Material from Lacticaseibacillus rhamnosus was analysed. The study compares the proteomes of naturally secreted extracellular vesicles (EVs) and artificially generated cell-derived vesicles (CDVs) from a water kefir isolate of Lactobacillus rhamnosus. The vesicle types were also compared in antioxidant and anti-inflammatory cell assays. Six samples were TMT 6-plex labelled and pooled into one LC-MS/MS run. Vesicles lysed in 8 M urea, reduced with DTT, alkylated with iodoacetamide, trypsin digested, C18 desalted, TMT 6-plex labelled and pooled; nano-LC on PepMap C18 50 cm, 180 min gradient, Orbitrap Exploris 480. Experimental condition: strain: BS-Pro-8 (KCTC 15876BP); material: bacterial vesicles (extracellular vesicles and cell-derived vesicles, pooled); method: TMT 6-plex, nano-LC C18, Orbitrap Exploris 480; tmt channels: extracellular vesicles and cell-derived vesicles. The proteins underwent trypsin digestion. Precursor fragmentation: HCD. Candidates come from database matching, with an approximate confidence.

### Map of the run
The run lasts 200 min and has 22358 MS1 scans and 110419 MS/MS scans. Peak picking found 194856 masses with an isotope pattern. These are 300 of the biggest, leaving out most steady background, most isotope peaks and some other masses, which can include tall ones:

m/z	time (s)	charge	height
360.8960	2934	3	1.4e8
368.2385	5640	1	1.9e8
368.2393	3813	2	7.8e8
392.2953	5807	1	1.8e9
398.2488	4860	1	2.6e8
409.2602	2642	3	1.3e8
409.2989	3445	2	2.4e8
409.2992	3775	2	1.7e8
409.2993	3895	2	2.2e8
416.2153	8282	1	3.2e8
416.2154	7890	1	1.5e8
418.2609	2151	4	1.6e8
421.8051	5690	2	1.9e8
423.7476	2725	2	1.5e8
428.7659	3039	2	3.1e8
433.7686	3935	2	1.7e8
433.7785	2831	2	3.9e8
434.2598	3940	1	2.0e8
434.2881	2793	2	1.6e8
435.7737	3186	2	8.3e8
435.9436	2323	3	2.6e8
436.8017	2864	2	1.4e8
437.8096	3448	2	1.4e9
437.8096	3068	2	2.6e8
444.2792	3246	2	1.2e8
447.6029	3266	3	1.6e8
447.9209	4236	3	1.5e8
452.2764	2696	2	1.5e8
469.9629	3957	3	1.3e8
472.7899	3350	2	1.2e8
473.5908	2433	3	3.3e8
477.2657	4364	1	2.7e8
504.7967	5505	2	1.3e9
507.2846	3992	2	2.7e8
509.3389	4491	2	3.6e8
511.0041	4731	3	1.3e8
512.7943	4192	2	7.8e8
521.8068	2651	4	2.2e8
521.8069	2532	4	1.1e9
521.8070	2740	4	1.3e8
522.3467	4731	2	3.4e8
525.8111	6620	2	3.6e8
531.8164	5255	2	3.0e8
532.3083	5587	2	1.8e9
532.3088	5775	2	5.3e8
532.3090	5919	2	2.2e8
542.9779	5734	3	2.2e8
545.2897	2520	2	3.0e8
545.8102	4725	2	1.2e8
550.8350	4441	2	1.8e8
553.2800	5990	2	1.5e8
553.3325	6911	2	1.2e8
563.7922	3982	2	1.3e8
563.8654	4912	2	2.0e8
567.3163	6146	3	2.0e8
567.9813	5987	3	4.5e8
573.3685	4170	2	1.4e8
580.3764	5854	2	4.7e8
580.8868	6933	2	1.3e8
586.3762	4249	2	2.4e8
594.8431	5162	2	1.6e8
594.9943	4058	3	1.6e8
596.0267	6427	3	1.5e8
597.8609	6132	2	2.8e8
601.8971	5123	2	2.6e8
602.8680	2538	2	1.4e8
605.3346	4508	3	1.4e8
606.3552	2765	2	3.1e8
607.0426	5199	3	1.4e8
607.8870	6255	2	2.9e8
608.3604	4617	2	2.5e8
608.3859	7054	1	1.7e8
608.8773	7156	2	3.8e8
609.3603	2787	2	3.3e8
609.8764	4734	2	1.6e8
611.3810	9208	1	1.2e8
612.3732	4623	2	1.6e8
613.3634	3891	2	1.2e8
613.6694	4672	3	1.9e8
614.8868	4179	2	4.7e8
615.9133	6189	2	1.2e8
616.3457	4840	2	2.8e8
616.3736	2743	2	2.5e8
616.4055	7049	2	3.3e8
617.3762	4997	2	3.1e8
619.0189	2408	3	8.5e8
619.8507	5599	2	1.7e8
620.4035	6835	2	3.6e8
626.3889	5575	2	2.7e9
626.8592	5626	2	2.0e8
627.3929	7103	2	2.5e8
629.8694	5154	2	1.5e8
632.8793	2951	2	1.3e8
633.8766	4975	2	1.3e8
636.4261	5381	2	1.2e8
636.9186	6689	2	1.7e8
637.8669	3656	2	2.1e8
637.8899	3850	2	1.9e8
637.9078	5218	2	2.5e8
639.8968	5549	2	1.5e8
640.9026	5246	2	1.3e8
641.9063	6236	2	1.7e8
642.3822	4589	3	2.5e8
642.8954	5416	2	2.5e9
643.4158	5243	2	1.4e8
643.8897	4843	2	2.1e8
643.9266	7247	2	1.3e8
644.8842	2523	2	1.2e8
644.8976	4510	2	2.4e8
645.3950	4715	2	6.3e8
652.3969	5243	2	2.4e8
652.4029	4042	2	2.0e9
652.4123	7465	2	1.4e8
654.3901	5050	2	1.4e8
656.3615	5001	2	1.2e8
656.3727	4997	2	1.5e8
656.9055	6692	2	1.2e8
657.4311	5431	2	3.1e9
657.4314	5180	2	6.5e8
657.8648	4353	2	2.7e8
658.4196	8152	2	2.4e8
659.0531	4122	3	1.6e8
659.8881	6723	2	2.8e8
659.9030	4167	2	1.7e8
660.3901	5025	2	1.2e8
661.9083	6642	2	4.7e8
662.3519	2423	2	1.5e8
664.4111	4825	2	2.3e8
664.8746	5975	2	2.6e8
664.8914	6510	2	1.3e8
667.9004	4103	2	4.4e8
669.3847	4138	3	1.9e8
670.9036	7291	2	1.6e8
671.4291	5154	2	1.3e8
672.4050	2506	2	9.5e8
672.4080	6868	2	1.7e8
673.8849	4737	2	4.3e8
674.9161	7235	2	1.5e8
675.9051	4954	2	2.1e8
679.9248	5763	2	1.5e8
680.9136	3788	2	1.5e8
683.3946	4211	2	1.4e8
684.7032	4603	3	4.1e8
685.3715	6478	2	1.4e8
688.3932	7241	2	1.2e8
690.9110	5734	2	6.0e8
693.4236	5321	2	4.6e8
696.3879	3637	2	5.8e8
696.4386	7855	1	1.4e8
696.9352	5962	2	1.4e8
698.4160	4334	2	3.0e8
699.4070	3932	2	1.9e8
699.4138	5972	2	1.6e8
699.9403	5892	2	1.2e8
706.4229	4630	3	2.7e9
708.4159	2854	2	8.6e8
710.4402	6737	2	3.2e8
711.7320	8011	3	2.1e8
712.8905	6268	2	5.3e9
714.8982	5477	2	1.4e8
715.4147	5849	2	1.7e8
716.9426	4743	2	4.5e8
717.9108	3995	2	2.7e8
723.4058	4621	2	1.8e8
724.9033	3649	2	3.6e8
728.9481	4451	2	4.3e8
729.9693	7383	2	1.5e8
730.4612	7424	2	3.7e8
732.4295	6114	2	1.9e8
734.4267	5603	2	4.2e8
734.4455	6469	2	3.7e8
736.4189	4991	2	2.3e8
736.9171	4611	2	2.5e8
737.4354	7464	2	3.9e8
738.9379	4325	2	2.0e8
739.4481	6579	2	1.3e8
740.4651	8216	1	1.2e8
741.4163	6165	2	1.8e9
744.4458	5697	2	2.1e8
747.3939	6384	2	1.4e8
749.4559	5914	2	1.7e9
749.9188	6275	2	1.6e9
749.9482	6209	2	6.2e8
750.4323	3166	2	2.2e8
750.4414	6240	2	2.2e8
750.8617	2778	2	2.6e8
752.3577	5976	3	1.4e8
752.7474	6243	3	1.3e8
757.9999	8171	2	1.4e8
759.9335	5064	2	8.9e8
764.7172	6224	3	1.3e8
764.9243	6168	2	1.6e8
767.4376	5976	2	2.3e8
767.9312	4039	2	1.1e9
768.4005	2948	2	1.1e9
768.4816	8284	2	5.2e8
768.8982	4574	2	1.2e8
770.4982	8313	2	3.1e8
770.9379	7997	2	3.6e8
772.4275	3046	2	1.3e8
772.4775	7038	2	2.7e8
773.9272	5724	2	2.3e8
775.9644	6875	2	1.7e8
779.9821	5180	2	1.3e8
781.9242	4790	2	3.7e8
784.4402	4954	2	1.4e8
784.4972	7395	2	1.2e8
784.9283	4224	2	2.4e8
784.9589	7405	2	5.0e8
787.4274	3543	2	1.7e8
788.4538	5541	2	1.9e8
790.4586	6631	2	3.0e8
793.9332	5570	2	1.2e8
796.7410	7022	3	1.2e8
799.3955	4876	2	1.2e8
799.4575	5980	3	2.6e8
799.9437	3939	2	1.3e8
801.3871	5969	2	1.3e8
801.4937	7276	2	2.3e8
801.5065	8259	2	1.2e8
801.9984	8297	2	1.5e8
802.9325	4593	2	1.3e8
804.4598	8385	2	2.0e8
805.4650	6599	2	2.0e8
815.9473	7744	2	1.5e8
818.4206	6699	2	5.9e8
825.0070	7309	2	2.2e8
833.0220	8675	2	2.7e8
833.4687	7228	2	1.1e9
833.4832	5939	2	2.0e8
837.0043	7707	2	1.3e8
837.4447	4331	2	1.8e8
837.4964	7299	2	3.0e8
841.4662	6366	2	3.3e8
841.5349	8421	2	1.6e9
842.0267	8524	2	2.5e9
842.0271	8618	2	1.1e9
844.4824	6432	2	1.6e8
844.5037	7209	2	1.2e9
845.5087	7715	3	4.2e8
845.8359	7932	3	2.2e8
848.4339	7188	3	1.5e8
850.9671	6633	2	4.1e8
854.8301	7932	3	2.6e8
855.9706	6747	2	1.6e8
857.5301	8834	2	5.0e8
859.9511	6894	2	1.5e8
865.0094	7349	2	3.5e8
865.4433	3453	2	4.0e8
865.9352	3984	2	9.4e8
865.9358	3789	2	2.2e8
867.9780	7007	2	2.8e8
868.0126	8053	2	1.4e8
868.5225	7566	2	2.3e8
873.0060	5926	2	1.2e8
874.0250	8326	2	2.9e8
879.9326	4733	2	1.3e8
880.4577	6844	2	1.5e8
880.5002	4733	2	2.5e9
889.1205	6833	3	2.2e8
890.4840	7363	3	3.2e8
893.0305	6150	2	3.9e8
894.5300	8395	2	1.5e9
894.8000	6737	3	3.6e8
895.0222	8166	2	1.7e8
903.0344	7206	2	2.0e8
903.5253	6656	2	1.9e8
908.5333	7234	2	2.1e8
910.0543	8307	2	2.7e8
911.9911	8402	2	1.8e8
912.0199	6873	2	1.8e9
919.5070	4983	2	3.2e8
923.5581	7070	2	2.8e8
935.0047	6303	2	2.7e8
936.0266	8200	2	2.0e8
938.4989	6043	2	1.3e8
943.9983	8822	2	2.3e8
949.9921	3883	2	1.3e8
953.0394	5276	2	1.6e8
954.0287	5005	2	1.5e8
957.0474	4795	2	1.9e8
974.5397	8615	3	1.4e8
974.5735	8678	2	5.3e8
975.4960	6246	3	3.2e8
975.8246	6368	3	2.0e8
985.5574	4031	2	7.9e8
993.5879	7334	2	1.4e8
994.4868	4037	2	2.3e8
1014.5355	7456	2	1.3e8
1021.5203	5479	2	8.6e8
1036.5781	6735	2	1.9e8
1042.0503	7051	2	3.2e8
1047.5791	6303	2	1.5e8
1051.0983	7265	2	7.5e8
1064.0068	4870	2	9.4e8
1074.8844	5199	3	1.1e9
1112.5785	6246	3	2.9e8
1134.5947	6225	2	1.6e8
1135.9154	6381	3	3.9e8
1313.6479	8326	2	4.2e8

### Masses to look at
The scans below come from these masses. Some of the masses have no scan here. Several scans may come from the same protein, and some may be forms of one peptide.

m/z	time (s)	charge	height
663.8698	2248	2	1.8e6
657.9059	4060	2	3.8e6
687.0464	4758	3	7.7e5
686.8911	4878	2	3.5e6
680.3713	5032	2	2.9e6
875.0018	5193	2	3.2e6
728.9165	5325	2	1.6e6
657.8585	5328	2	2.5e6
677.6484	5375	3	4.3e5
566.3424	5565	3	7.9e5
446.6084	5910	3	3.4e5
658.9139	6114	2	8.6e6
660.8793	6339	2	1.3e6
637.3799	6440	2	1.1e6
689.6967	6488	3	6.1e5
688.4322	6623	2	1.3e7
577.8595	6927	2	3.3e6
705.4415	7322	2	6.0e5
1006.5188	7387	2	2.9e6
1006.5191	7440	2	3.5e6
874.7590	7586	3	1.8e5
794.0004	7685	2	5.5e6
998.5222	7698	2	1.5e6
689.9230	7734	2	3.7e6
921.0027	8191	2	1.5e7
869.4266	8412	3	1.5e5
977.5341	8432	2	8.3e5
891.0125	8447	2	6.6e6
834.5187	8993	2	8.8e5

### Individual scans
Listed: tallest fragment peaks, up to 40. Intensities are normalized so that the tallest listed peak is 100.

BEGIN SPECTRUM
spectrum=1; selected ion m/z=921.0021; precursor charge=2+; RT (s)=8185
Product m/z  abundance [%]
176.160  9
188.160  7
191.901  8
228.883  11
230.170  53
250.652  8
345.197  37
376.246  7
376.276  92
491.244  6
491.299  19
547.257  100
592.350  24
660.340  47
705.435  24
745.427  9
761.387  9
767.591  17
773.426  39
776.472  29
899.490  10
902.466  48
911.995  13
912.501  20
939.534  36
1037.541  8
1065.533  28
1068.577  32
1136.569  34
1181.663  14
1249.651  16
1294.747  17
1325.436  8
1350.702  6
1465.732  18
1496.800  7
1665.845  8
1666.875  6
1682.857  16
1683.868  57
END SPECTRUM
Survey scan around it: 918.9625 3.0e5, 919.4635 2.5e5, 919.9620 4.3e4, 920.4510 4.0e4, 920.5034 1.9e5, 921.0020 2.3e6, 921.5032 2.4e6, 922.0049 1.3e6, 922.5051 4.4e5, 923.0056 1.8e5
Candidates, best first:
* (+229.16)-DSDLIEYALTDK(+229.16) (confident)
From: Transcriptional regulator (E6L36_06245, A0AB74IBI2)
Fragment assignments:
230.170  tag ion
345.197  b1
376.276  y1
491.299  y2
547.257  b3
592.350  y3
660.340  b4
705.435  y4
745.427  a5
773.426  b5
776.472  y5
902.466  b6
911.995  prec-18^2+
912.501  prec-18^2+ iso1
939.534  y6
1037.541  a7
1065.533  b7
1068.577  y7
1136.569  b8
1181.663  y8
1249.651  b9
1294.747  y9
1350.702  b10
1465.732  b11
1496.800  y11

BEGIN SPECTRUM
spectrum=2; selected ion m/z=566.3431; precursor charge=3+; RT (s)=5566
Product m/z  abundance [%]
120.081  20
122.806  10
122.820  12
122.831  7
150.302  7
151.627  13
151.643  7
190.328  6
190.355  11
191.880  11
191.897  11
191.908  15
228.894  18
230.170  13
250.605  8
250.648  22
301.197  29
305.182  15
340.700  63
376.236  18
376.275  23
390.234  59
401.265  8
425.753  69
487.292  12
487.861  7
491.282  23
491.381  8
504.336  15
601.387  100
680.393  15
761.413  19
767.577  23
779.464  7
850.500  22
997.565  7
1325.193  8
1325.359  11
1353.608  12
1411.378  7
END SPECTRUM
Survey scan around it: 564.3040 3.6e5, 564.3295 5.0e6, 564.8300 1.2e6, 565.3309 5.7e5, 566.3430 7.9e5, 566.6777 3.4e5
Candidates, best first:
* (+229.16)-LHEAVAFVPQK(+229.16) (confident)
From: ABC transporter ATP-binding protein (BWR10_05410, A0A171J9R7)
Fragment assignments:
120.081  imm F
230.170  tag ion
301.197  y3^2+
305.182  b3^2+
340.700  b4^2+
376.275  y1
390.234  b5^2+
425.753  b6^2+
504.336  y2
601.387  y3
680.393  b4
779.464  b5
850.500  b6
997.565  b7

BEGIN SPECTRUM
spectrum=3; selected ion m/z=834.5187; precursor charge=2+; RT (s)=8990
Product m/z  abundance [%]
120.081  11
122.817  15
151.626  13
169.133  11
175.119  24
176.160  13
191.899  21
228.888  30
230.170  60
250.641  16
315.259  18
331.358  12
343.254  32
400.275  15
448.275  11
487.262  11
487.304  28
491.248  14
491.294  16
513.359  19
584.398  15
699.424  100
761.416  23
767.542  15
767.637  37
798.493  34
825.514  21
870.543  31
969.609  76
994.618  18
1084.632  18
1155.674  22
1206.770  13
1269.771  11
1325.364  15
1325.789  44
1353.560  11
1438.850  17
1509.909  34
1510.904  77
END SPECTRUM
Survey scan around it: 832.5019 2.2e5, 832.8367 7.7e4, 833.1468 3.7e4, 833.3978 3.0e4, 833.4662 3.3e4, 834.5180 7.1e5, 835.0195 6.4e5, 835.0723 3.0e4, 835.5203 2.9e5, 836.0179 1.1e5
Candidates, best first:
* (+229.16)-LGLADVPVLVSLSR (confident)
From: 1,2-diacylglycerol 3-glucosyltransferase (BWR10_03865, A0A179YCV6)
Fragment assignments:
175.119  y1
230.170  tag ion
315.259  a1
343.254  b1
400.275  b2
513.359  b3
584.398  b4
699.424  b5
798.493  b6
825.514  prec-18^2+
870.543  y8
969.609  y9
994.618  b8
1084.632  y10
1155.674  y11
1206.770  b10
1325.789  y13

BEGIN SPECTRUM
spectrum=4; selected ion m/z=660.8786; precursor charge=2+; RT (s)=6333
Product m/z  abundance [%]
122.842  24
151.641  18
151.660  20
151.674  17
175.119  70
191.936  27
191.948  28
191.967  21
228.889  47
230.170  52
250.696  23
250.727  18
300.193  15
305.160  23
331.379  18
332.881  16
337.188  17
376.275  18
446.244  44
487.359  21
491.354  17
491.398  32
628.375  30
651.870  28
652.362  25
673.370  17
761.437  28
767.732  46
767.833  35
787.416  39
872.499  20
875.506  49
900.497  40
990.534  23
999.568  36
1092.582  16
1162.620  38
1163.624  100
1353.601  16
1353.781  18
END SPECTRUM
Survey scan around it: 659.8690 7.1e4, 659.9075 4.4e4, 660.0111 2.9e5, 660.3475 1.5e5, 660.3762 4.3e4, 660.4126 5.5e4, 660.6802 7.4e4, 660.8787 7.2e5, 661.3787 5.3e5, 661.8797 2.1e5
Candidates, best first:
* (+229.16)-TDNINLVFR (confident)
From: ABC transporter ATP-binding protein (BWR10_05410, A0A171J9R7)
Fragment assignments:
175.119  y1
230.170  tag ion
305.160  y2-17
446.244  b2
651.870  prec-18^2+
652.362  prec-17^2+
673.370  b4
787.416  b5
872.499  a6
875.506  y7
900.497  b6
990.534  y8
999.568  b7

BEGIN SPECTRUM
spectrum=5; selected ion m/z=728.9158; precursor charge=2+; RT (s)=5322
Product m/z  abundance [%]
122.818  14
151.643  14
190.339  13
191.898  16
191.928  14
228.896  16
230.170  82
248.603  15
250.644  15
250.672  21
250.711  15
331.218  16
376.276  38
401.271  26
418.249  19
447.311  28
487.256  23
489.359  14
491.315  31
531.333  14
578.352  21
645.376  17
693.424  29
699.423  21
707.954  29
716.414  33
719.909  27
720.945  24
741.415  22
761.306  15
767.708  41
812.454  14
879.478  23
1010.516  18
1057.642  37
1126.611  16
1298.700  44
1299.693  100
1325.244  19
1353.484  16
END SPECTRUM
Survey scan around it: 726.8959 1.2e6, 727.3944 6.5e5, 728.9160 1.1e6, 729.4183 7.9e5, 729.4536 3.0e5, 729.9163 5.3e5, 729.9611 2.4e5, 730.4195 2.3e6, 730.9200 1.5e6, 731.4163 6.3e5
Candidates, best first:
* (+229.16)-TSLNAYMAK(+229.16) (confident)
From: DUF3800 domain-containing protein (CYJ91_09335, A0AAP8IYP3)
Fragment assignments:
230.170  tag ion
331.218  b1
376.276  y1
418.249  b2
447.311  y2
531.333  b3
578.352  y3
645.376  b4
716.414  b5
719.909  prec-18^2+
741.415  y4
812.454  y5
879.478  b6
1010.516  b7
1126.611  y8

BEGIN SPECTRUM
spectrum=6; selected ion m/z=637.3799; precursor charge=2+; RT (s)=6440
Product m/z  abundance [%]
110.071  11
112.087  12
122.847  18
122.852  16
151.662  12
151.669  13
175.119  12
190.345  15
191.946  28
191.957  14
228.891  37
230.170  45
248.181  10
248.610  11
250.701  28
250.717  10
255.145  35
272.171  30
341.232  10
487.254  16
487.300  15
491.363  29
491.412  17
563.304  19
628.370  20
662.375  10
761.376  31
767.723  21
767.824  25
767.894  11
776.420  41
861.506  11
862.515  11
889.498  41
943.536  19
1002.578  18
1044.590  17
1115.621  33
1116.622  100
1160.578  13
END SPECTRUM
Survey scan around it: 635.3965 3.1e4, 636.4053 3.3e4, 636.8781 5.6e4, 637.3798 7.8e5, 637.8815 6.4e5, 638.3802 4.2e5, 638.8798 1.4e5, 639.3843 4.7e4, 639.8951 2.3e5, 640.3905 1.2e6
Candidates, best first:
* (+229.16)-TTMVNLIPR (confident)
From: ABC transporter ATP-binding protein (BWR10_05410, A0A171J9R7)
Fragment assignments:
112.087  imm R-17
175.119  y1
230.170  tag ion
255.145  y2-17
272.171  y2
563.304  b3
628.370  prec-18^2+
662.375  b4
776.420  b5
861.506  a6
862.515  a6 iso1
889.498  b6
943.536  y8
1002.578  b7

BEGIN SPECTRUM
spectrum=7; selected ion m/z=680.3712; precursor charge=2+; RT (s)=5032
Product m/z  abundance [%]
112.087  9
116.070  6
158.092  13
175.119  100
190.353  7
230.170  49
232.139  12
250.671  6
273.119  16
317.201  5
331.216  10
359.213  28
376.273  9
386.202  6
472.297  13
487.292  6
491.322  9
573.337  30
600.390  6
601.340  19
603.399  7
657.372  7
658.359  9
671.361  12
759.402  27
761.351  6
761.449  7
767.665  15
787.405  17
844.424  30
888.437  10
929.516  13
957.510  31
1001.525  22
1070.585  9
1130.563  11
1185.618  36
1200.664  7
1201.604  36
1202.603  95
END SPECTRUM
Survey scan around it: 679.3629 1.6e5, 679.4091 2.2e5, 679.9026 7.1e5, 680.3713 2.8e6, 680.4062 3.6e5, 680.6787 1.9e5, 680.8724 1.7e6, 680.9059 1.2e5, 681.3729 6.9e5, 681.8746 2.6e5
Candidates, best first:
* (+229.16)-ELEGEGLIDR (confident)
From: Transcriptional regulator (E6L36_06245, A0AB74IBI2)
Fragment assignments:
112.087  imm R-17
158.092  y1-17
175.119  y1
230.170  tag ion
273.119  y2-17
331.216  a1
359.213  b1
386.202  y3-17
472.297  b2
573.337  y5
601.340  b3
658.359  b4
671.361  prec-18^2+
759.402  y7
787.405  b5
844.424  b6
888.437  y8
929.516  a7
957.510  b7
1001.525  y9
1070.585  b8
1185.618  b9

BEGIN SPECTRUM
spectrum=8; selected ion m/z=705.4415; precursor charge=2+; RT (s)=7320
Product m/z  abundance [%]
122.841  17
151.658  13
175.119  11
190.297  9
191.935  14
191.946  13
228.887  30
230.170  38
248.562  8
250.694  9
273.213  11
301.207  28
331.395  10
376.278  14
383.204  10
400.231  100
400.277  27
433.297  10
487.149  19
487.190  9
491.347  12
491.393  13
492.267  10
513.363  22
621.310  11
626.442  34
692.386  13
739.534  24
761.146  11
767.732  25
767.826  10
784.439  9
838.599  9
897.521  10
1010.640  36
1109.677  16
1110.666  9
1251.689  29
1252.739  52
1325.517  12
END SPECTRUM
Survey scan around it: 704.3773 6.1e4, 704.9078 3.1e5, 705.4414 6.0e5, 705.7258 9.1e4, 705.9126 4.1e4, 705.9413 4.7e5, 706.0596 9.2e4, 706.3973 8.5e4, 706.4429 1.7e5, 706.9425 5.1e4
Candidates, best first:
* (+229.16)-AVLLIVGDGPAR (confident)
From: 1,2-diacylglycerol 3-glucosyltransferase (BWR10_03865, A0A179YCV6)
Fragment assignments:
175.119  y1
230.170  tag ion
273.213  a1
301.207  b1
383.204  y4-17
400.231  y4
400.277  b2
513.363  b3
626.442  b4
739.534  b5
784.439  y8
838.599  b6
897.521  y9
1010.640  b8
1109.677  y11

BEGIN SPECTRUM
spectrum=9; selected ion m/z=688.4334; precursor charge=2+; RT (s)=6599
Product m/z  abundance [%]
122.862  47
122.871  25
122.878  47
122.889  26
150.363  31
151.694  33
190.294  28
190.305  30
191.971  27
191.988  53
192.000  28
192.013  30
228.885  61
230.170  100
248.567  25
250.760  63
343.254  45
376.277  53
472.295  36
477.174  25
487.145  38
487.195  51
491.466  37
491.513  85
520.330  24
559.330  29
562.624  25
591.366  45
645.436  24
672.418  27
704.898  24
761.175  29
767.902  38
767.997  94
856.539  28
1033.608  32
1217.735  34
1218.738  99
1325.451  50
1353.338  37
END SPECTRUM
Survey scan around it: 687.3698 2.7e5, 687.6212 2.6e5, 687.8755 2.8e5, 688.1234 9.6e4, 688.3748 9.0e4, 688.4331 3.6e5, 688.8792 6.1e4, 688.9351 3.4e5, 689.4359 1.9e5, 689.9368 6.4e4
Candidates, best first:
* (+229.16)-IESIIASGK(+229.16) (confident)
From: DUF3800 domain-containing protein (CYJ91_09335, A0AAP8IYP3)
Fragment assignments:
230.170  tag ion
343.254  b1
376.277  y1
472.295  b2
520.330  y3
559.330  b3
591.366  y4
672.418  b4
856.539  b6
1033.608  y8

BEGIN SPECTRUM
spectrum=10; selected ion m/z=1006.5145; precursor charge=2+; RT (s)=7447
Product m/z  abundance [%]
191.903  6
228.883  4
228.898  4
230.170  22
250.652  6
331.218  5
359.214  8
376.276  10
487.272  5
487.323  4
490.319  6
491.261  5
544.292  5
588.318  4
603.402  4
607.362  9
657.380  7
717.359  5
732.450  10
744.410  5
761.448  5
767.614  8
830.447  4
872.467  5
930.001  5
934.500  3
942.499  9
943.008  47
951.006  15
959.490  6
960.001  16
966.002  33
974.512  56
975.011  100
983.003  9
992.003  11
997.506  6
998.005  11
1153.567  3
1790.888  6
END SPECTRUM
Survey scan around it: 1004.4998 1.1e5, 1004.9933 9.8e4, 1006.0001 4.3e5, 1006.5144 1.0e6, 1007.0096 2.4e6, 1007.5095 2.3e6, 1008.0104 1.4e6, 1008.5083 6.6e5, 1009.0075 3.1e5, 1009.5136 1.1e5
Candidates, best first:
* (+229.16)-TAADELEM(+15.99)ALDSGSK(+229.16) (probable)
From: DUF3800 domain-containing protein (CYJ91_09335, A0AAP8IYP3)
Fragment assignments:
230.170  tag ion
331.218  b1
376.276  y1
588.318  b4
607.362  y4
717.359  b5
830.447  b6
959.490  b7
974.512  prec-64^2+
975.011  prec-64^2+ iso1
997.506  prec-18^2+
998.005  prec-17^2+

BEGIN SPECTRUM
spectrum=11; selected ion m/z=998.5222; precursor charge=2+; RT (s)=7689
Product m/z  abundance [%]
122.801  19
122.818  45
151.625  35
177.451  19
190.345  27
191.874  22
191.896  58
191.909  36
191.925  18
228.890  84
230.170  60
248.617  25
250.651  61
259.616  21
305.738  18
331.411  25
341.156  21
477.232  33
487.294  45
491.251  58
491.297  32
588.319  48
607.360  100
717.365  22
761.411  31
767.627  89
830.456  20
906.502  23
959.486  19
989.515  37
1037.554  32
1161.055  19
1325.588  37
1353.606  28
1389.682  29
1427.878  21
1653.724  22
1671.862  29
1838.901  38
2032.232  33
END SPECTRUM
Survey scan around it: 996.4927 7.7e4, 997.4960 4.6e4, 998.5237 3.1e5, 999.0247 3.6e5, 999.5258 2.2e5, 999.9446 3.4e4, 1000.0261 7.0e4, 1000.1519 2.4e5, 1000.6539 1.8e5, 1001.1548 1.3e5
Against scan 10, the neutral mass is about 15.98 Da lighter. Recurring here: scan 10's b4, b5, b6, b7 and y4.
Candidates, best first:
* (+229.16)-TAADELEMALDSGSK(+229.16) (probable)
From: DUF3800 domain-containing protein (CYJ91_09335, A0AAP8IYP3)
Fragment assignments:
230.170  tag ion
588.319  b4
607.360  y4
717.365  b5
830.456  b6
906.502  y7
959.486  b7
989.515  prec-18^2+
1037.554  y8
1389.682  b11

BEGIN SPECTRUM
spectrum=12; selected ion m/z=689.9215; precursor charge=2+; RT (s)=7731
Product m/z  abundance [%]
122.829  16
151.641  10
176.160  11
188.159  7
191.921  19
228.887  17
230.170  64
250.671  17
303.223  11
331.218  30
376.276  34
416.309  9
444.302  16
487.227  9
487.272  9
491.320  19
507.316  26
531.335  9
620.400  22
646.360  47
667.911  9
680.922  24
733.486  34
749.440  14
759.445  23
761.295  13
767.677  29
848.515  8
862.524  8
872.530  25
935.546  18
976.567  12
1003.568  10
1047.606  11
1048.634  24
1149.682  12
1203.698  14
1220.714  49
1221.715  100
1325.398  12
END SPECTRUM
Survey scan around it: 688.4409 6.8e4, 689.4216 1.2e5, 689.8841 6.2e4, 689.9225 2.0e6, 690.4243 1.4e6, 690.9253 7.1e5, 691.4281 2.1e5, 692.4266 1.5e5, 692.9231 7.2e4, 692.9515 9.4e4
Candidates, best first:
* (+229.16)-TISDLLMK(+229.16) (confident)
From: AEC family transporter (BWR10_03375, A0A2A5L8L3)
Fragment assignments:
230.170  tag ion
303.223  a1
331.218  b1
376.276  y1
416.309  a2
444.302  b2
507.316  y2
531.335  b3
620.400  y3
646.360  b4
680.922  prec-18^2+
733.486  y4
759.445  b5
848.515  y5
872.530  b6
935.546  y6
1003.568  b7
1048.634  y7

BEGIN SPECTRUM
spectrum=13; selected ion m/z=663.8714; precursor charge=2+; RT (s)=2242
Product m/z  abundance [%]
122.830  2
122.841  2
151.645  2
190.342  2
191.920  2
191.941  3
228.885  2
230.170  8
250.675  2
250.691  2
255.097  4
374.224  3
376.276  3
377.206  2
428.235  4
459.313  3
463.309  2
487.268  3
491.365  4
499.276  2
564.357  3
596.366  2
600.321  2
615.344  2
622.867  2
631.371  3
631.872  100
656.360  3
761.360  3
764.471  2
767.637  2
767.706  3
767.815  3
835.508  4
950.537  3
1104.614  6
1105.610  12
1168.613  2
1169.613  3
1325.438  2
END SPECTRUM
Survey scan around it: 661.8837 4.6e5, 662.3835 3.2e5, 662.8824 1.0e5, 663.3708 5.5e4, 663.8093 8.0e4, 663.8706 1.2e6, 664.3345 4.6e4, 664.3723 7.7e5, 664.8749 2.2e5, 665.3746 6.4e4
Candidates, best first:
* (+229.16)-M(+15.99)DATVTSK(+229.16) (probable)
From: Transcriptional regulator (E6L36_06245, A0AB74IBI2)
Fragment assignments:
230.170  tag ion
374.224  y5-17^2+
376.276  y1
377.206  b1
428.235  b2-64
463.309  y2
564.357  y3
600.321  b4-64
631.872  prec-64^2+
764.471  y5
835.508  y6
950.537  y7

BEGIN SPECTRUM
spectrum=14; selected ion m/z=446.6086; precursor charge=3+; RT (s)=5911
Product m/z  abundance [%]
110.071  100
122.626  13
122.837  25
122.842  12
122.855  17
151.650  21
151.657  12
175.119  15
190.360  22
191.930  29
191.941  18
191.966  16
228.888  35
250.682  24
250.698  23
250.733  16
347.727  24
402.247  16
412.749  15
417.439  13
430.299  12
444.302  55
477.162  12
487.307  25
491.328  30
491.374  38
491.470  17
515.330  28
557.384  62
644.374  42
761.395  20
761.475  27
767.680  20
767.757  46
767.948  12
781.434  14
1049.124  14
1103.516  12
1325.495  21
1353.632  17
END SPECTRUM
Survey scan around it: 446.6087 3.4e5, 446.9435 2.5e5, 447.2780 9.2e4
Candidates, best first:
* (+229.16)-TIIHELLNR (probable)
From: ABC transporter ATP-binding protein (BWR10_12515, A0AAX0K0C9)
Fragment assignments:
110.071  imm H
175.119  y1
347.727  b4^2+
402.247  y3
444.302  b2
515.330  y4
557.384  b3
644.374  y5
781.434  y6

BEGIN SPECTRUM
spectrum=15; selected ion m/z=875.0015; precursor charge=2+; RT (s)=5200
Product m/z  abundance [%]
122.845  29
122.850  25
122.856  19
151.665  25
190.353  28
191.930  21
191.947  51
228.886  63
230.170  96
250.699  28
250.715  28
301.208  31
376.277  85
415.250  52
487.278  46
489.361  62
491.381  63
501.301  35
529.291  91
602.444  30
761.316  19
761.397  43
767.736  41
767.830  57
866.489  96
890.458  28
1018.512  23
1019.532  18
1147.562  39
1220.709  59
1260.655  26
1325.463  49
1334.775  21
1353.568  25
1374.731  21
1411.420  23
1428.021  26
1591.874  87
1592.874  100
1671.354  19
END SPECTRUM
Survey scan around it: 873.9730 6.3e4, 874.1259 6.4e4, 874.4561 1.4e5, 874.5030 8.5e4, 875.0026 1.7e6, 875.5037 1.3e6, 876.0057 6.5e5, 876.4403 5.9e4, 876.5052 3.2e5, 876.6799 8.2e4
Candidates, best first:
* (+229.16)-ANNPTYQEIIK(+229.16) (confident)
From: ABC transporter ATP-binding protein (BWR10_05410, A0A171J9R7)
Fragment assignments:
230.170  tag ion
301.208  b1
376.277  y1
415.250  b2
489.361  y2
501.301  a3
529.291  b3
602.444  y3
866.489  prec-17^2+
890.458  b6
1018.512  b7
1147.562  b8
1220.709  y8
1260.655  b9

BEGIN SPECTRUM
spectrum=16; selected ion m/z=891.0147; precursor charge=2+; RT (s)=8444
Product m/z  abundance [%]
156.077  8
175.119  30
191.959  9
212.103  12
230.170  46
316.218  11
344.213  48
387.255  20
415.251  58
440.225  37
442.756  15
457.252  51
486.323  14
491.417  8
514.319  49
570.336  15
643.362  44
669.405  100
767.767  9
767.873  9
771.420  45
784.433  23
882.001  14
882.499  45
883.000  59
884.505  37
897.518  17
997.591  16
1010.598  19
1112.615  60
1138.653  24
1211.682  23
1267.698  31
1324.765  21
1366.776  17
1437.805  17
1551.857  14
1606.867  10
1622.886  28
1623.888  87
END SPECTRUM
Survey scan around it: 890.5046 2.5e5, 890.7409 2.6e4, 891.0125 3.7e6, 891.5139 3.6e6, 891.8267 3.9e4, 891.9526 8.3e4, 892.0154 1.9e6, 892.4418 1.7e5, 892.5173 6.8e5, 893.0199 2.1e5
Candidates, best first:
* (+229.16)-NAVEQLIDVLPNAR (confident)
From: DUF3800 domain-containing protein (CYJ91_09335, A0AAP8IYP3)
Fragment assignments:
175.119  y1
212.103  internal PN
230.170  tag ion
316.218  a1
344.213  b1
387.255  a2
415.251  b2
440.225  y4-17
457.252  y4
486.323  a3
514.319  b3
570.336  y5
643.362  b4
669.405  y6
771.420  b5
784.433  y7
882.001  prec-18^2+
882.499  prec-17^2+
883.000  prec-17^2+ iso1
884.505  b6
897.518  y8
997.591  b7
1010.598  y9
1112.615  b8
1138.653  y10
1211.682  b9
1267.698  y11
1324.765  b10
1366.776  y12
1437.805  y13

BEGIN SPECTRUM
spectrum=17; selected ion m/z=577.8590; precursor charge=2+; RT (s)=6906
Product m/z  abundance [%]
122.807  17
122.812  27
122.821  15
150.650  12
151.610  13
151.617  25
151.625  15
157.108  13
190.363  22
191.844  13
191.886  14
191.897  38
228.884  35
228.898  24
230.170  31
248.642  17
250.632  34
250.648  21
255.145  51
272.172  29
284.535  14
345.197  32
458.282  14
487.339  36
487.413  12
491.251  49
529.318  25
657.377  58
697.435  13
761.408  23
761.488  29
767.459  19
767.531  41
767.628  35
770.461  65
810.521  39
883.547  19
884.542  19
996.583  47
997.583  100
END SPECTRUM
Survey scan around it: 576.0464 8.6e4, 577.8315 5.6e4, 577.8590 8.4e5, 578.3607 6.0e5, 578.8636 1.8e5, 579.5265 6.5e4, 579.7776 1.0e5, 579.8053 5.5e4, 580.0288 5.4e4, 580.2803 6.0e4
Candidates, best first:
* (+229.16)-DIAQLIPR (confident)
From: Transcriptional regulator (E6L36_06245, A0AB74IBI2)
Fragment assignments:
157.108  y1-18
230.170  tag ion
255.145  y2-17
272.172  y2
345.197  b1
458.282  b2
529.318  b3
657.377  b4
697.435  y6
770.461  b5
810.521  y7
883.547  b6

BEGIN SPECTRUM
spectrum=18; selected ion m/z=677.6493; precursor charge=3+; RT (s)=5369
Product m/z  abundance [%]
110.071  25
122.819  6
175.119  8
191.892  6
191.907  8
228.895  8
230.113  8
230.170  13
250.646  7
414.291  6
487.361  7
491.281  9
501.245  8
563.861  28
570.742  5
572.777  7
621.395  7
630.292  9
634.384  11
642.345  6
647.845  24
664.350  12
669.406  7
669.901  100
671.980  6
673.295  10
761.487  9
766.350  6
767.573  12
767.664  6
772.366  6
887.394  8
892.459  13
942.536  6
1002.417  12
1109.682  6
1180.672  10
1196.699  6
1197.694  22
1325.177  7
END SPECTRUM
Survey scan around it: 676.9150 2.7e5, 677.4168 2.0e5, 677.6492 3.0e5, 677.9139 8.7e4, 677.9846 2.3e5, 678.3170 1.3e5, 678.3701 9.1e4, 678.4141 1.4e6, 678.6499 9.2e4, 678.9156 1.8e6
Candidates, best first:
* (+229.16)-FTGEIDHDDVGDYYR (confident)
From: 1,2-diacylglycerol 3-glucosyltransferase (BWR10_03865, A0A179YCV6)
Fragment assignments:
110.071  imm H
175.119  y1
230.170  tag ion
501.245  y3
572.777  b8^2+
630.292  b9^2+
664.350  b4
671.980  prec-17^3+
673.295  y5
772.366  y6
887.394  y7
892.459  b6
1002.417  y8

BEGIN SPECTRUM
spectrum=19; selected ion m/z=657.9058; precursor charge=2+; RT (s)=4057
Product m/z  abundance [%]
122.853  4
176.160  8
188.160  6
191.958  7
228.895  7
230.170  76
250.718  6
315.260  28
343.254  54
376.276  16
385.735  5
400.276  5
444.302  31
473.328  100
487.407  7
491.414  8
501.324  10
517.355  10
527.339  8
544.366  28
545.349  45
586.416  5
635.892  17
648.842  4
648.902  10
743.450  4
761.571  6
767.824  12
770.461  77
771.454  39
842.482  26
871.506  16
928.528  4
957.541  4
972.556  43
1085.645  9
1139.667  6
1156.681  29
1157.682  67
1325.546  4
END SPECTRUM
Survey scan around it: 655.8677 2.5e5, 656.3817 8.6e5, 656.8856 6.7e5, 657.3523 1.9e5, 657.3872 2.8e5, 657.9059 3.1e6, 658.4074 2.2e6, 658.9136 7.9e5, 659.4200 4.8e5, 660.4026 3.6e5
Candidates, best first:
* (+229.16)-ITTPEAPK(+229.16) (confident)
From: ABC transporter ATP-binding protein (BWR10_05410, A0A171J9R7)
Fragment assignments:
230.170  tag ion
315.260  a1
343.254  b1
376.276  y1
385.735  y5^2+
444.302  b2
473.328  y2
517.355  a3
527.339  b3-18
544.366  y3
545.349  b3
648.902  prec-18^2+
770.461  y5
842.482  b6
871.506  y6
972.556  y7

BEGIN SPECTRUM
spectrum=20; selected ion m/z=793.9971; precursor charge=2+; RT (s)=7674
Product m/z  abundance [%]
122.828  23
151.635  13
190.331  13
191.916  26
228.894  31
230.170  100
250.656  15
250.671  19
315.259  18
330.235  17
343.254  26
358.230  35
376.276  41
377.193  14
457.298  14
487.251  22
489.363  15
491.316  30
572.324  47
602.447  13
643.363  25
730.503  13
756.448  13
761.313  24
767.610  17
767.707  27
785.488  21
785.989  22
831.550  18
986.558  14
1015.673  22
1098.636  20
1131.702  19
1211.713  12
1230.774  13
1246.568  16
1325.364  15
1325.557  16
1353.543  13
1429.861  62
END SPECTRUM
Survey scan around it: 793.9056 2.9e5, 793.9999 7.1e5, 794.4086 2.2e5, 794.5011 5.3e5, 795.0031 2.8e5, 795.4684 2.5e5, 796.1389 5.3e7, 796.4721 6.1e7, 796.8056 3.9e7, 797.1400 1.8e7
Candidates, best first:
* (+229.16)-QVDALTQLIK(+229.16) (confident)
From: DUF3800 domain-containing protein (CYJ91_09335, A0AAP8IYP3)
Fragment assignments:
230.170  tag ion
330.235  a1
358.230  b1
376.276  y1
457.298  b2
489.363  y2
572.324  b3
602.447  y3
643.363  b4
730.503  y4
756.448  b5
785.488  prec-17^2+
785.989  prec-17^2+ iso1
831.550  y5
1015.673  y7
1098.636  b8
1211.713  b9

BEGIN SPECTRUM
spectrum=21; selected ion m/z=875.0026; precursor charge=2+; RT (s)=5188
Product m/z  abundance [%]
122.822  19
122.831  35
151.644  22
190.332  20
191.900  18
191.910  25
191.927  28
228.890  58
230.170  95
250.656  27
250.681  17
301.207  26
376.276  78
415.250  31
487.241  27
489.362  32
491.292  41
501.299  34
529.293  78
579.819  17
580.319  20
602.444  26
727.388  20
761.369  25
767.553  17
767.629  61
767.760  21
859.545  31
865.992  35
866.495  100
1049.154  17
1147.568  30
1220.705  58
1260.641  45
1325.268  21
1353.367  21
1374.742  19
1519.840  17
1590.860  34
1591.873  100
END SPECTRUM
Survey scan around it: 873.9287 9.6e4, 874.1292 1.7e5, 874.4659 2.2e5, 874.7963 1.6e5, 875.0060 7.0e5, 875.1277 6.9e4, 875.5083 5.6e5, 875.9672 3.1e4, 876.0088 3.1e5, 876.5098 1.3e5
The same precursor as scan 15 and at about the same time. The peaks in common include that scan's b2, b3, b8, b9, y1, y2, y3 and y8.
Candidates, best first:
* (+229.16)-ANNPTYQEIIK(+229.16) (confident)
From: ABC transporter ATP-binding protein (BWR10_05410, A0A171J9R7)
Fragment assignments:
230.170  tag ion
301.207  b1
376.276  y1
415.250  b2
489.362  y2
501.299  a3
529.293  b3
602.444  y3
727.388  b5
859.545  y5
865.992  prec-18^2+
866.495  prec-17^2+
1147.568  b8
1220.705  y8
1260.641  b9

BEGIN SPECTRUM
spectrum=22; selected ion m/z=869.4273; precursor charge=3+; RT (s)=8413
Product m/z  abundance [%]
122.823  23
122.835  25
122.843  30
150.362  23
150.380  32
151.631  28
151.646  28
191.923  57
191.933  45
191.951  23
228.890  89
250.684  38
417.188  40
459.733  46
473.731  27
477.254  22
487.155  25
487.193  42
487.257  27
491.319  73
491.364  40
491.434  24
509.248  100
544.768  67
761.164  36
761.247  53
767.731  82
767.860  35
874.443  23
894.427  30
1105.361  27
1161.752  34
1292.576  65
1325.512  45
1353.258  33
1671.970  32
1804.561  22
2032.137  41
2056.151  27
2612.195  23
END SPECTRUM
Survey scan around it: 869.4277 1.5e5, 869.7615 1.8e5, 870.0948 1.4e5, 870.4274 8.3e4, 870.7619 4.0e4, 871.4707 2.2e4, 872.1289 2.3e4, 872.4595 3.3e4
Candidates, best first:
* (+229.16)-M(+15.99)MHMGIAAILPEGDDESLAGFR (possible)
* (+229.16)-MM(+15.99)HMGIAAILPEGDDESLAGFR (unlikely)
* (+229.16)-MMHM(+15.99)GIAAILPEGDDESLAGFR (unlikely)
From: DUF3800 domain-containing protein (CYJ91_09335, A0AAP8IYP3)
Fragment assignments (best match):
417.188  b5^2+
473.731  b6^2+
509.248  b7^2+
544.768  b8^2+
894.427  y8
1292.576  y12

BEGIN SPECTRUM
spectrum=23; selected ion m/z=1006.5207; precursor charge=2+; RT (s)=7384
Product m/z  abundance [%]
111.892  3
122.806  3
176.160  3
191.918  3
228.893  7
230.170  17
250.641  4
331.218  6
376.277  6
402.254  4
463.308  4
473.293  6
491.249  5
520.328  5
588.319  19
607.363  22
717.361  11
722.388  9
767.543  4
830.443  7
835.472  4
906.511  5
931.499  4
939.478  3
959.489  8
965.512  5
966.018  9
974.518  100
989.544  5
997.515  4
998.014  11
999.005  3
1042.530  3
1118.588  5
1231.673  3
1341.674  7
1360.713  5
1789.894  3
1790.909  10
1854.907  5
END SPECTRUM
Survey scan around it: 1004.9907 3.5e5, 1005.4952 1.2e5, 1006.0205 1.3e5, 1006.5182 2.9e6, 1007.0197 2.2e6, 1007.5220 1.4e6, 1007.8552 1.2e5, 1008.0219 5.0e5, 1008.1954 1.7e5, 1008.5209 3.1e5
The same precursor as scan 10. The peaks in common include that scan's b1, b4, b5, b6, b7, y1 and y4.
Candidates, best first:
* (+229.16)-TAADELEM(+15.99)ALDSGSK(+229.16) (confident)
From: DUF3800 domain-containing protein (CYJ91_09335, A0AAP8IYP3)
Fragment assignments:
230.170  tag ion
331.218  b1
376.277  y1
402.254  b2
463.308  y2
473.293  b3
520.328  y3
588.319  b4
607.363  y4
717.361  b5
722.388  y5
830.443  b6
835.472  y6
906.511  y7
931.499  a7
959.489  b7
974.518  prec-64^2+
989.544  y8-64
997.515  prec-18^2+
1042.530  b8-64
1118.588  y9-64
1231.673  y10-64
1341.674  b11-64
1360.713  y11-64

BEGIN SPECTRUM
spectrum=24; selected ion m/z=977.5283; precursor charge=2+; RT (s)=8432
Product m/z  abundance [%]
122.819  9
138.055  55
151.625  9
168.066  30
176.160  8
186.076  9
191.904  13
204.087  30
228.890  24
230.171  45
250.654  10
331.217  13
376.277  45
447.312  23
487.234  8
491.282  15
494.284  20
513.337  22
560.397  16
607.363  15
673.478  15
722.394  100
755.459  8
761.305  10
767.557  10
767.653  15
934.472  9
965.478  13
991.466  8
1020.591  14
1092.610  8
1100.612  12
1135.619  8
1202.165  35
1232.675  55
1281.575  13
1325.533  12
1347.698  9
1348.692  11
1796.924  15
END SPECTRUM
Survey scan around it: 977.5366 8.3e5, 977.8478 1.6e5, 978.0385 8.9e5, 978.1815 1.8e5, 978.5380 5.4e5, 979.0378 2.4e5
Candidates, best first:
* (+229.16)-NIYVTADHGFIYRR (possible)
From: BREX-1 system phosphatase PglZ type A (pglZ, A0A853J6S7), if the peptide is right
Fragment assignments:
230.171  tag ion
331.217  y2
494.284  y3
607.363  y4
1347.698  b10
1348.692  b10 iso1

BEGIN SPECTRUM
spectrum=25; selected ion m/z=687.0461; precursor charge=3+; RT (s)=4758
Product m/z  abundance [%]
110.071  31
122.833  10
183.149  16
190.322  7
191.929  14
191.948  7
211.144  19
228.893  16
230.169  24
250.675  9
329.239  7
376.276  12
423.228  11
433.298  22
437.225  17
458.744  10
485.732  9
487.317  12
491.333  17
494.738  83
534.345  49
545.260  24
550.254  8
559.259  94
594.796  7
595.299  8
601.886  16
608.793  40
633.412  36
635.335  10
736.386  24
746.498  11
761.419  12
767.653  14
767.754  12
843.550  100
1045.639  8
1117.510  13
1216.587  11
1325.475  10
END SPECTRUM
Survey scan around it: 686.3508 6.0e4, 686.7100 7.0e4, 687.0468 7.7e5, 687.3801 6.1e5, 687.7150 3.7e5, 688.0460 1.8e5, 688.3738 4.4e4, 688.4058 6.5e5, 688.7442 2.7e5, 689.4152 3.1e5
Candidates, best first:
* (+229.16)-ANYGTHDEVPLVTGK(+229.16) (confident)
From: DUF3800 domain-containing protein (CYJ91_09335, A0AAP8IYP3)
Fragment assignments:
110.071  imm H
183.149  internal PL-28
211.144  internal PL
230.169  tag ion
376.276  y1
433.298  y2
437.225  b6^2+
485.732  b7-18^2+
494.738  b7^2+
534.345  y3
550.254  b8-18^2+
559.259  b8^2+
608.793  b9^2+
633.412  y4
635.335  b4
736.386  b5
746.498  y5
843.550  y6
1117.510  b8
1216.587  b9

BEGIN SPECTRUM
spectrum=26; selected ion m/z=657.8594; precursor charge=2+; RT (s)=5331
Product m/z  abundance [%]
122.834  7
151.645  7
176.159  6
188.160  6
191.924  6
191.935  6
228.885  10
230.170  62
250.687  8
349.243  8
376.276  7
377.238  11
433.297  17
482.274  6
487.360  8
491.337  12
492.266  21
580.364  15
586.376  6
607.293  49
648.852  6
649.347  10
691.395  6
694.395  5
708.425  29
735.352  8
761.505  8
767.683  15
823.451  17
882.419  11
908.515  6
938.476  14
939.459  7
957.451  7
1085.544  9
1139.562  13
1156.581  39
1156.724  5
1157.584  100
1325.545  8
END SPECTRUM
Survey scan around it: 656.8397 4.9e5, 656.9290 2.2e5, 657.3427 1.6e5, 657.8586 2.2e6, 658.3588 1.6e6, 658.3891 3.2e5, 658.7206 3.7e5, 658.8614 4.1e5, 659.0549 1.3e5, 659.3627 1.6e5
Candidates, best first:
* (+229.16)-FDDQFGK(+229.16) (confident)
From: AEC family transporter (BWR10_03375, A0A2A5L8L3)
Fragment assignments:
230.170  tag ion
349.243  a1
376.276  y1
377.238  b1
433.297  y2
492.266  b2
580.364  y3
607.293  b3
648.852  prec-18^2+
649.347  prec-17^2+
691.395  y4-17
708.425  y4
735.352  b4
823.451  y5
882.419  b5
938.476  y6

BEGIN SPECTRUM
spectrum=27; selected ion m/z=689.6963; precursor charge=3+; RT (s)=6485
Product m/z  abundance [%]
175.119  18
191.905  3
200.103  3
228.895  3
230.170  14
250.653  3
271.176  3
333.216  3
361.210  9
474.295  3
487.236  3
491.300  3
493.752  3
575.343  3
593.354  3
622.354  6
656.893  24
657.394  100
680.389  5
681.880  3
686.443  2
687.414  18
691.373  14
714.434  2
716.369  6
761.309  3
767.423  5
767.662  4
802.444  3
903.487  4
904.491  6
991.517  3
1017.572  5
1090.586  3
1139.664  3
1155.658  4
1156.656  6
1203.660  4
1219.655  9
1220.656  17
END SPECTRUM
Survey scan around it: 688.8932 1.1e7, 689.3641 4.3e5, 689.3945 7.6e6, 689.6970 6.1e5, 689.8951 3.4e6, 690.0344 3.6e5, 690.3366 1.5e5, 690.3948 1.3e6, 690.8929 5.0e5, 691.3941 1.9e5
Candidates, best first:
* (+229.16)-EDLEAQAAELGIADHVR picked at isotope +1 (possible)
From: 1,2-diacylglycerol 3-glucosyltransferase (BWR10_03865, A0A179YCV6), if the peptide is right
Fragment assignments:
175.119  y1
230.170  tag ion
716.369  b4
767.423  y7
991.517  y9-18

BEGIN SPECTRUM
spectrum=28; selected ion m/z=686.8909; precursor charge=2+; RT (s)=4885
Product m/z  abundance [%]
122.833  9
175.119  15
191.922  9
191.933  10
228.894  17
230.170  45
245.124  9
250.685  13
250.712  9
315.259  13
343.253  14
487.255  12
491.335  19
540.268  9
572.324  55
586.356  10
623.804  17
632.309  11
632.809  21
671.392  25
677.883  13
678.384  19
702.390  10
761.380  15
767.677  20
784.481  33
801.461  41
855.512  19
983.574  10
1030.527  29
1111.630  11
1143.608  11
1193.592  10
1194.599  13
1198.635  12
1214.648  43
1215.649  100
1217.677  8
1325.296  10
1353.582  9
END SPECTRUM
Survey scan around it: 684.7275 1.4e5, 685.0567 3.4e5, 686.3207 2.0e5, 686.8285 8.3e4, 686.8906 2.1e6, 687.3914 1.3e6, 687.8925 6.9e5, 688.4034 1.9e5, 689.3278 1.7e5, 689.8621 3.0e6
Candidates, best first:
* (+229.16)-LNDVLAQQSR (confident)
From: ABC transporter ATP-binding protein (BWR10_05410, A0A171J9R7)
Fragment assignments:
175.119  y1
230.170  tag ion
245.124  y2-17
315.259  a1
343.253  b1
572.324  b3
671.392  b4
677.883  prec-18^2+
678.384  prec-17^2+
702.390  y6
784.481  b5
801.461  y7
855.512  b6
983.574  b7
1030.527  y9
1111.630  b8

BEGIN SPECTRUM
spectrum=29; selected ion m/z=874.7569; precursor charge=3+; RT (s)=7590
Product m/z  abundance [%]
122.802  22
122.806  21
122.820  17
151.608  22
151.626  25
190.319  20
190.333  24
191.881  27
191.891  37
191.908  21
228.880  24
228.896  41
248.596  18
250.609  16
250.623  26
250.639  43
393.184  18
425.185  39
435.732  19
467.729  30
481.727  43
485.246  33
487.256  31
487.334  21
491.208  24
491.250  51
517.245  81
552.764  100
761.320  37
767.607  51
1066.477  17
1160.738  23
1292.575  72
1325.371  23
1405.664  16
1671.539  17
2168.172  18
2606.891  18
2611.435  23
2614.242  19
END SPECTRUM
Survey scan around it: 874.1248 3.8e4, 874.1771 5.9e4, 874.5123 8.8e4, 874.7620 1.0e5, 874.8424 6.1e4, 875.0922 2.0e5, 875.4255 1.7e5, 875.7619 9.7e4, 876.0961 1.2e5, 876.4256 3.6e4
Candidates, best first:
* (+229.16)-M(+15.99)M(+15.99)HMGIAAILPEGDDESLAGFR (possible)
* (+229.16)-M(+15.99)MHM(+15.99)GIAAILPEGDDESLAGFR (unlikely)
* (+229.16)-MM(+15.99)HM(+15.99)GIAAILPEGDDESLAGFR (unlikely)
From: DUF3800 domain-containing protein (CYJ91_09335, A0AAP8IYP3)
Fragment assignments (best match):
425.185  b5^2+
481.727  b6^2+
517.245  b7^2+
552.764  b8^2+
1066.477  y10
1292.575  y12
1405.664  y13

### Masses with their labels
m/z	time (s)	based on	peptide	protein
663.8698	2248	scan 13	(+229.16)-M(+15.99)DATVTSK(+229.16)	Transcriptional regulator (A0AB74IBI2)
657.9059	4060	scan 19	(+229.16)-ITTPEAPK(+229.16)	ABC transporter ATP-binding protein (A0A171J9R7)
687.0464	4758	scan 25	(+229.16)-ANYGTHDEVPLVTGK(+229.16)	DUF3800 domain-containing protein (A0AAP8IYP3)
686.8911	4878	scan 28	(+229.16)-LNDVLAQQSR	ABC transporter ATP-binding protein (A0A171J9R7)
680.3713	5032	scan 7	(+229.16)-ELEGEGLIDR	Transcriptional regulator (A0AB74IBI2)
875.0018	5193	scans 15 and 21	(+229.16)-ANNPTYQEIIK(+229.16)	ABC transporter ATP-binding protein (A0A171J9R7)
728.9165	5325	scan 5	(+229.16)-TSLNAYMAK(+229.16)	DUF3800 domain-containing protein (A0AAP8IYP3)
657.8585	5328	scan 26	(+229.16)-FDDQFGK(+229.16)	AEC family transporter (A0A2A5L8L3)
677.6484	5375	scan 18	(+229.16)-FTGEIDHDDVGDYYR	1,2-diacylglycerol 3-glucosyltransferase (A0A179YCV6)
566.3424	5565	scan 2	(+229.16)-LHEAVAFVPQK(+229.16)	ABC transporter ATP-binding protein (A0A171J9R7)
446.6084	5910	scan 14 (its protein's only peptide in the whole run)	(+229.16)-TIIHELLNR	ABC transporter ATP-binding protein (A0AAX0K0C9) (rests on one peptide)
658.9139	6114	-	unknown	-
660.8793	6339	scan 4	(+229.16)-TDNINLVFR	ABC transporter ATP-binding protein (A0A171J9R7)
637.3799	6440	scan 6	(+229.16)-TTMVNLIPR	ABC transporter ATP-binding protein (A0A171J9R7)
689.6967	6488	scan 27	(+229.16)-EDLEAQAAELGIADHVR picked at isotope +1 (uncertain)	1,2-diacylglycerol 3-glucosyltransferase (A0A179YCV6), if the peptide is right
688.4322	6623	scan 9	(+229.16)-IESIIASGK(+229.16)	DUF3800 domain-containing protein (A0AAP8IYP3)
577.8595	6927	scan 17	(+229.16)-DIAQLIPR	Transcriptional regulator (A0AB74IBI2)
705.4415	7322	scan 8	(+229.16)-AVLLIVGDGPAR	1,2-diacylglycerol 3-glucosyltransferase (A0A179YCV6)
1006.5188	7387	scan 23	(+229.16)-TAADELEM(+15.99)ALDSGSK(+229.16)	DUF3800 domain-containing protein (A0AAP8IYP3)
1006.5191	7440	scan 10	(+229.16)-TAADELEM(+15.99)ALDSGSK(+229.16)	DUF3800 domain-containing protein (A0AAP8IYP3)
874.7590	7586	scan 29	(+229.16)-M(+15.99)M(+15.99)HMGIAAILPEGDDESLAGFR (site uncertain)	DUF3800 domain-containing protein (A0AAP8IYP3)
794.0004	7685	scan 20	(+229.16)-QVDALTQLIK(+229.16)	DUF3800 domain-containing protein (A0AAP8IYP3)
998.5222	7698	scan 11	(+229.16)-TAADELEMALDSGSK(+229.16)	DUF3800 domain-containing protein (A0AAP8IYP3)
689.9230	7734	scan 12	(+229.16)-TISDLLMK(+229.16)	AEC family transporter (A0A2A5L8L3)
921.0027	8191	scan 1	(+229.16)-DSDLIEYALTDK(+229.16)	Transcriptional regulator (A0AB74IBI2)
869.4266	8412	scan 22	(+229.16)-M(+15.99)MHMGIAAILPEGDDESLAGFR (site uncertain)	DUF3800 domain-containing protein (A0AAP8IYP3)
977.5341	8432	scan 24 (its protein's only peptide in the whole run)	(+229.16)-NIYVTADHGFIYRR (only a guess)	pglZ, if the peptide is right (rests on one peptide)
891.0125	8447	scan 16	(+229.16)-NAVEQLIDVLPNAR	DUF3800 domain-containing protein (A0AAP8IYP3)
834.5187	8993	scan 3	(+229.16)-LGLADVPVLVSLSR	1,2-diacylglycerol 3-glucosyltransferase (A0A179YCV6)

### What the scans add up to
- Scans 1, 7, 13 and 17: 4 peptides of Transcriptional regulator (E6L36_06245, A0AB74IBI2). These scans cover residues 1-8, 51-58, 70-79 and 84-95 of its 128 residues.
- Scans 2, 4, 6, 15, 19, 21 and 28: 6 peptides of ABC transporter ATP-binding protein (BWR10_05410, A0A171J9R7). These scans cover residues 187-195, 305-322, 372-380, 404-414 and 557-567 of its 576 residues.
- Scans 3, 8 and 18: 3 peptides of 1,2-diacylglycerol 3-glucosyltransferase (BWR10_03865, A0A179YCV6). These scans cover residues 197-210, 234-245 and 263-277 of its 402 residues. Scan 27 may belong here too.
- Scans 5, 9, 10, 11, 16, 20, 22, 23, 25 and 29: 7 peptides of DUF3800 domain-containing protein (CYJ91_09335, A0AAP8IYP3). These scans cover residues 7-15, 51-59, 383-397, 416-437, 457-466, 658-671 and 717-731 of its 734 residues.
- Scans 12 and 26: 2 peptides of AEC family transporter (BWR10_03375, A0A2A5L8L3). These scans cover residues 30-44 of its 328 residues.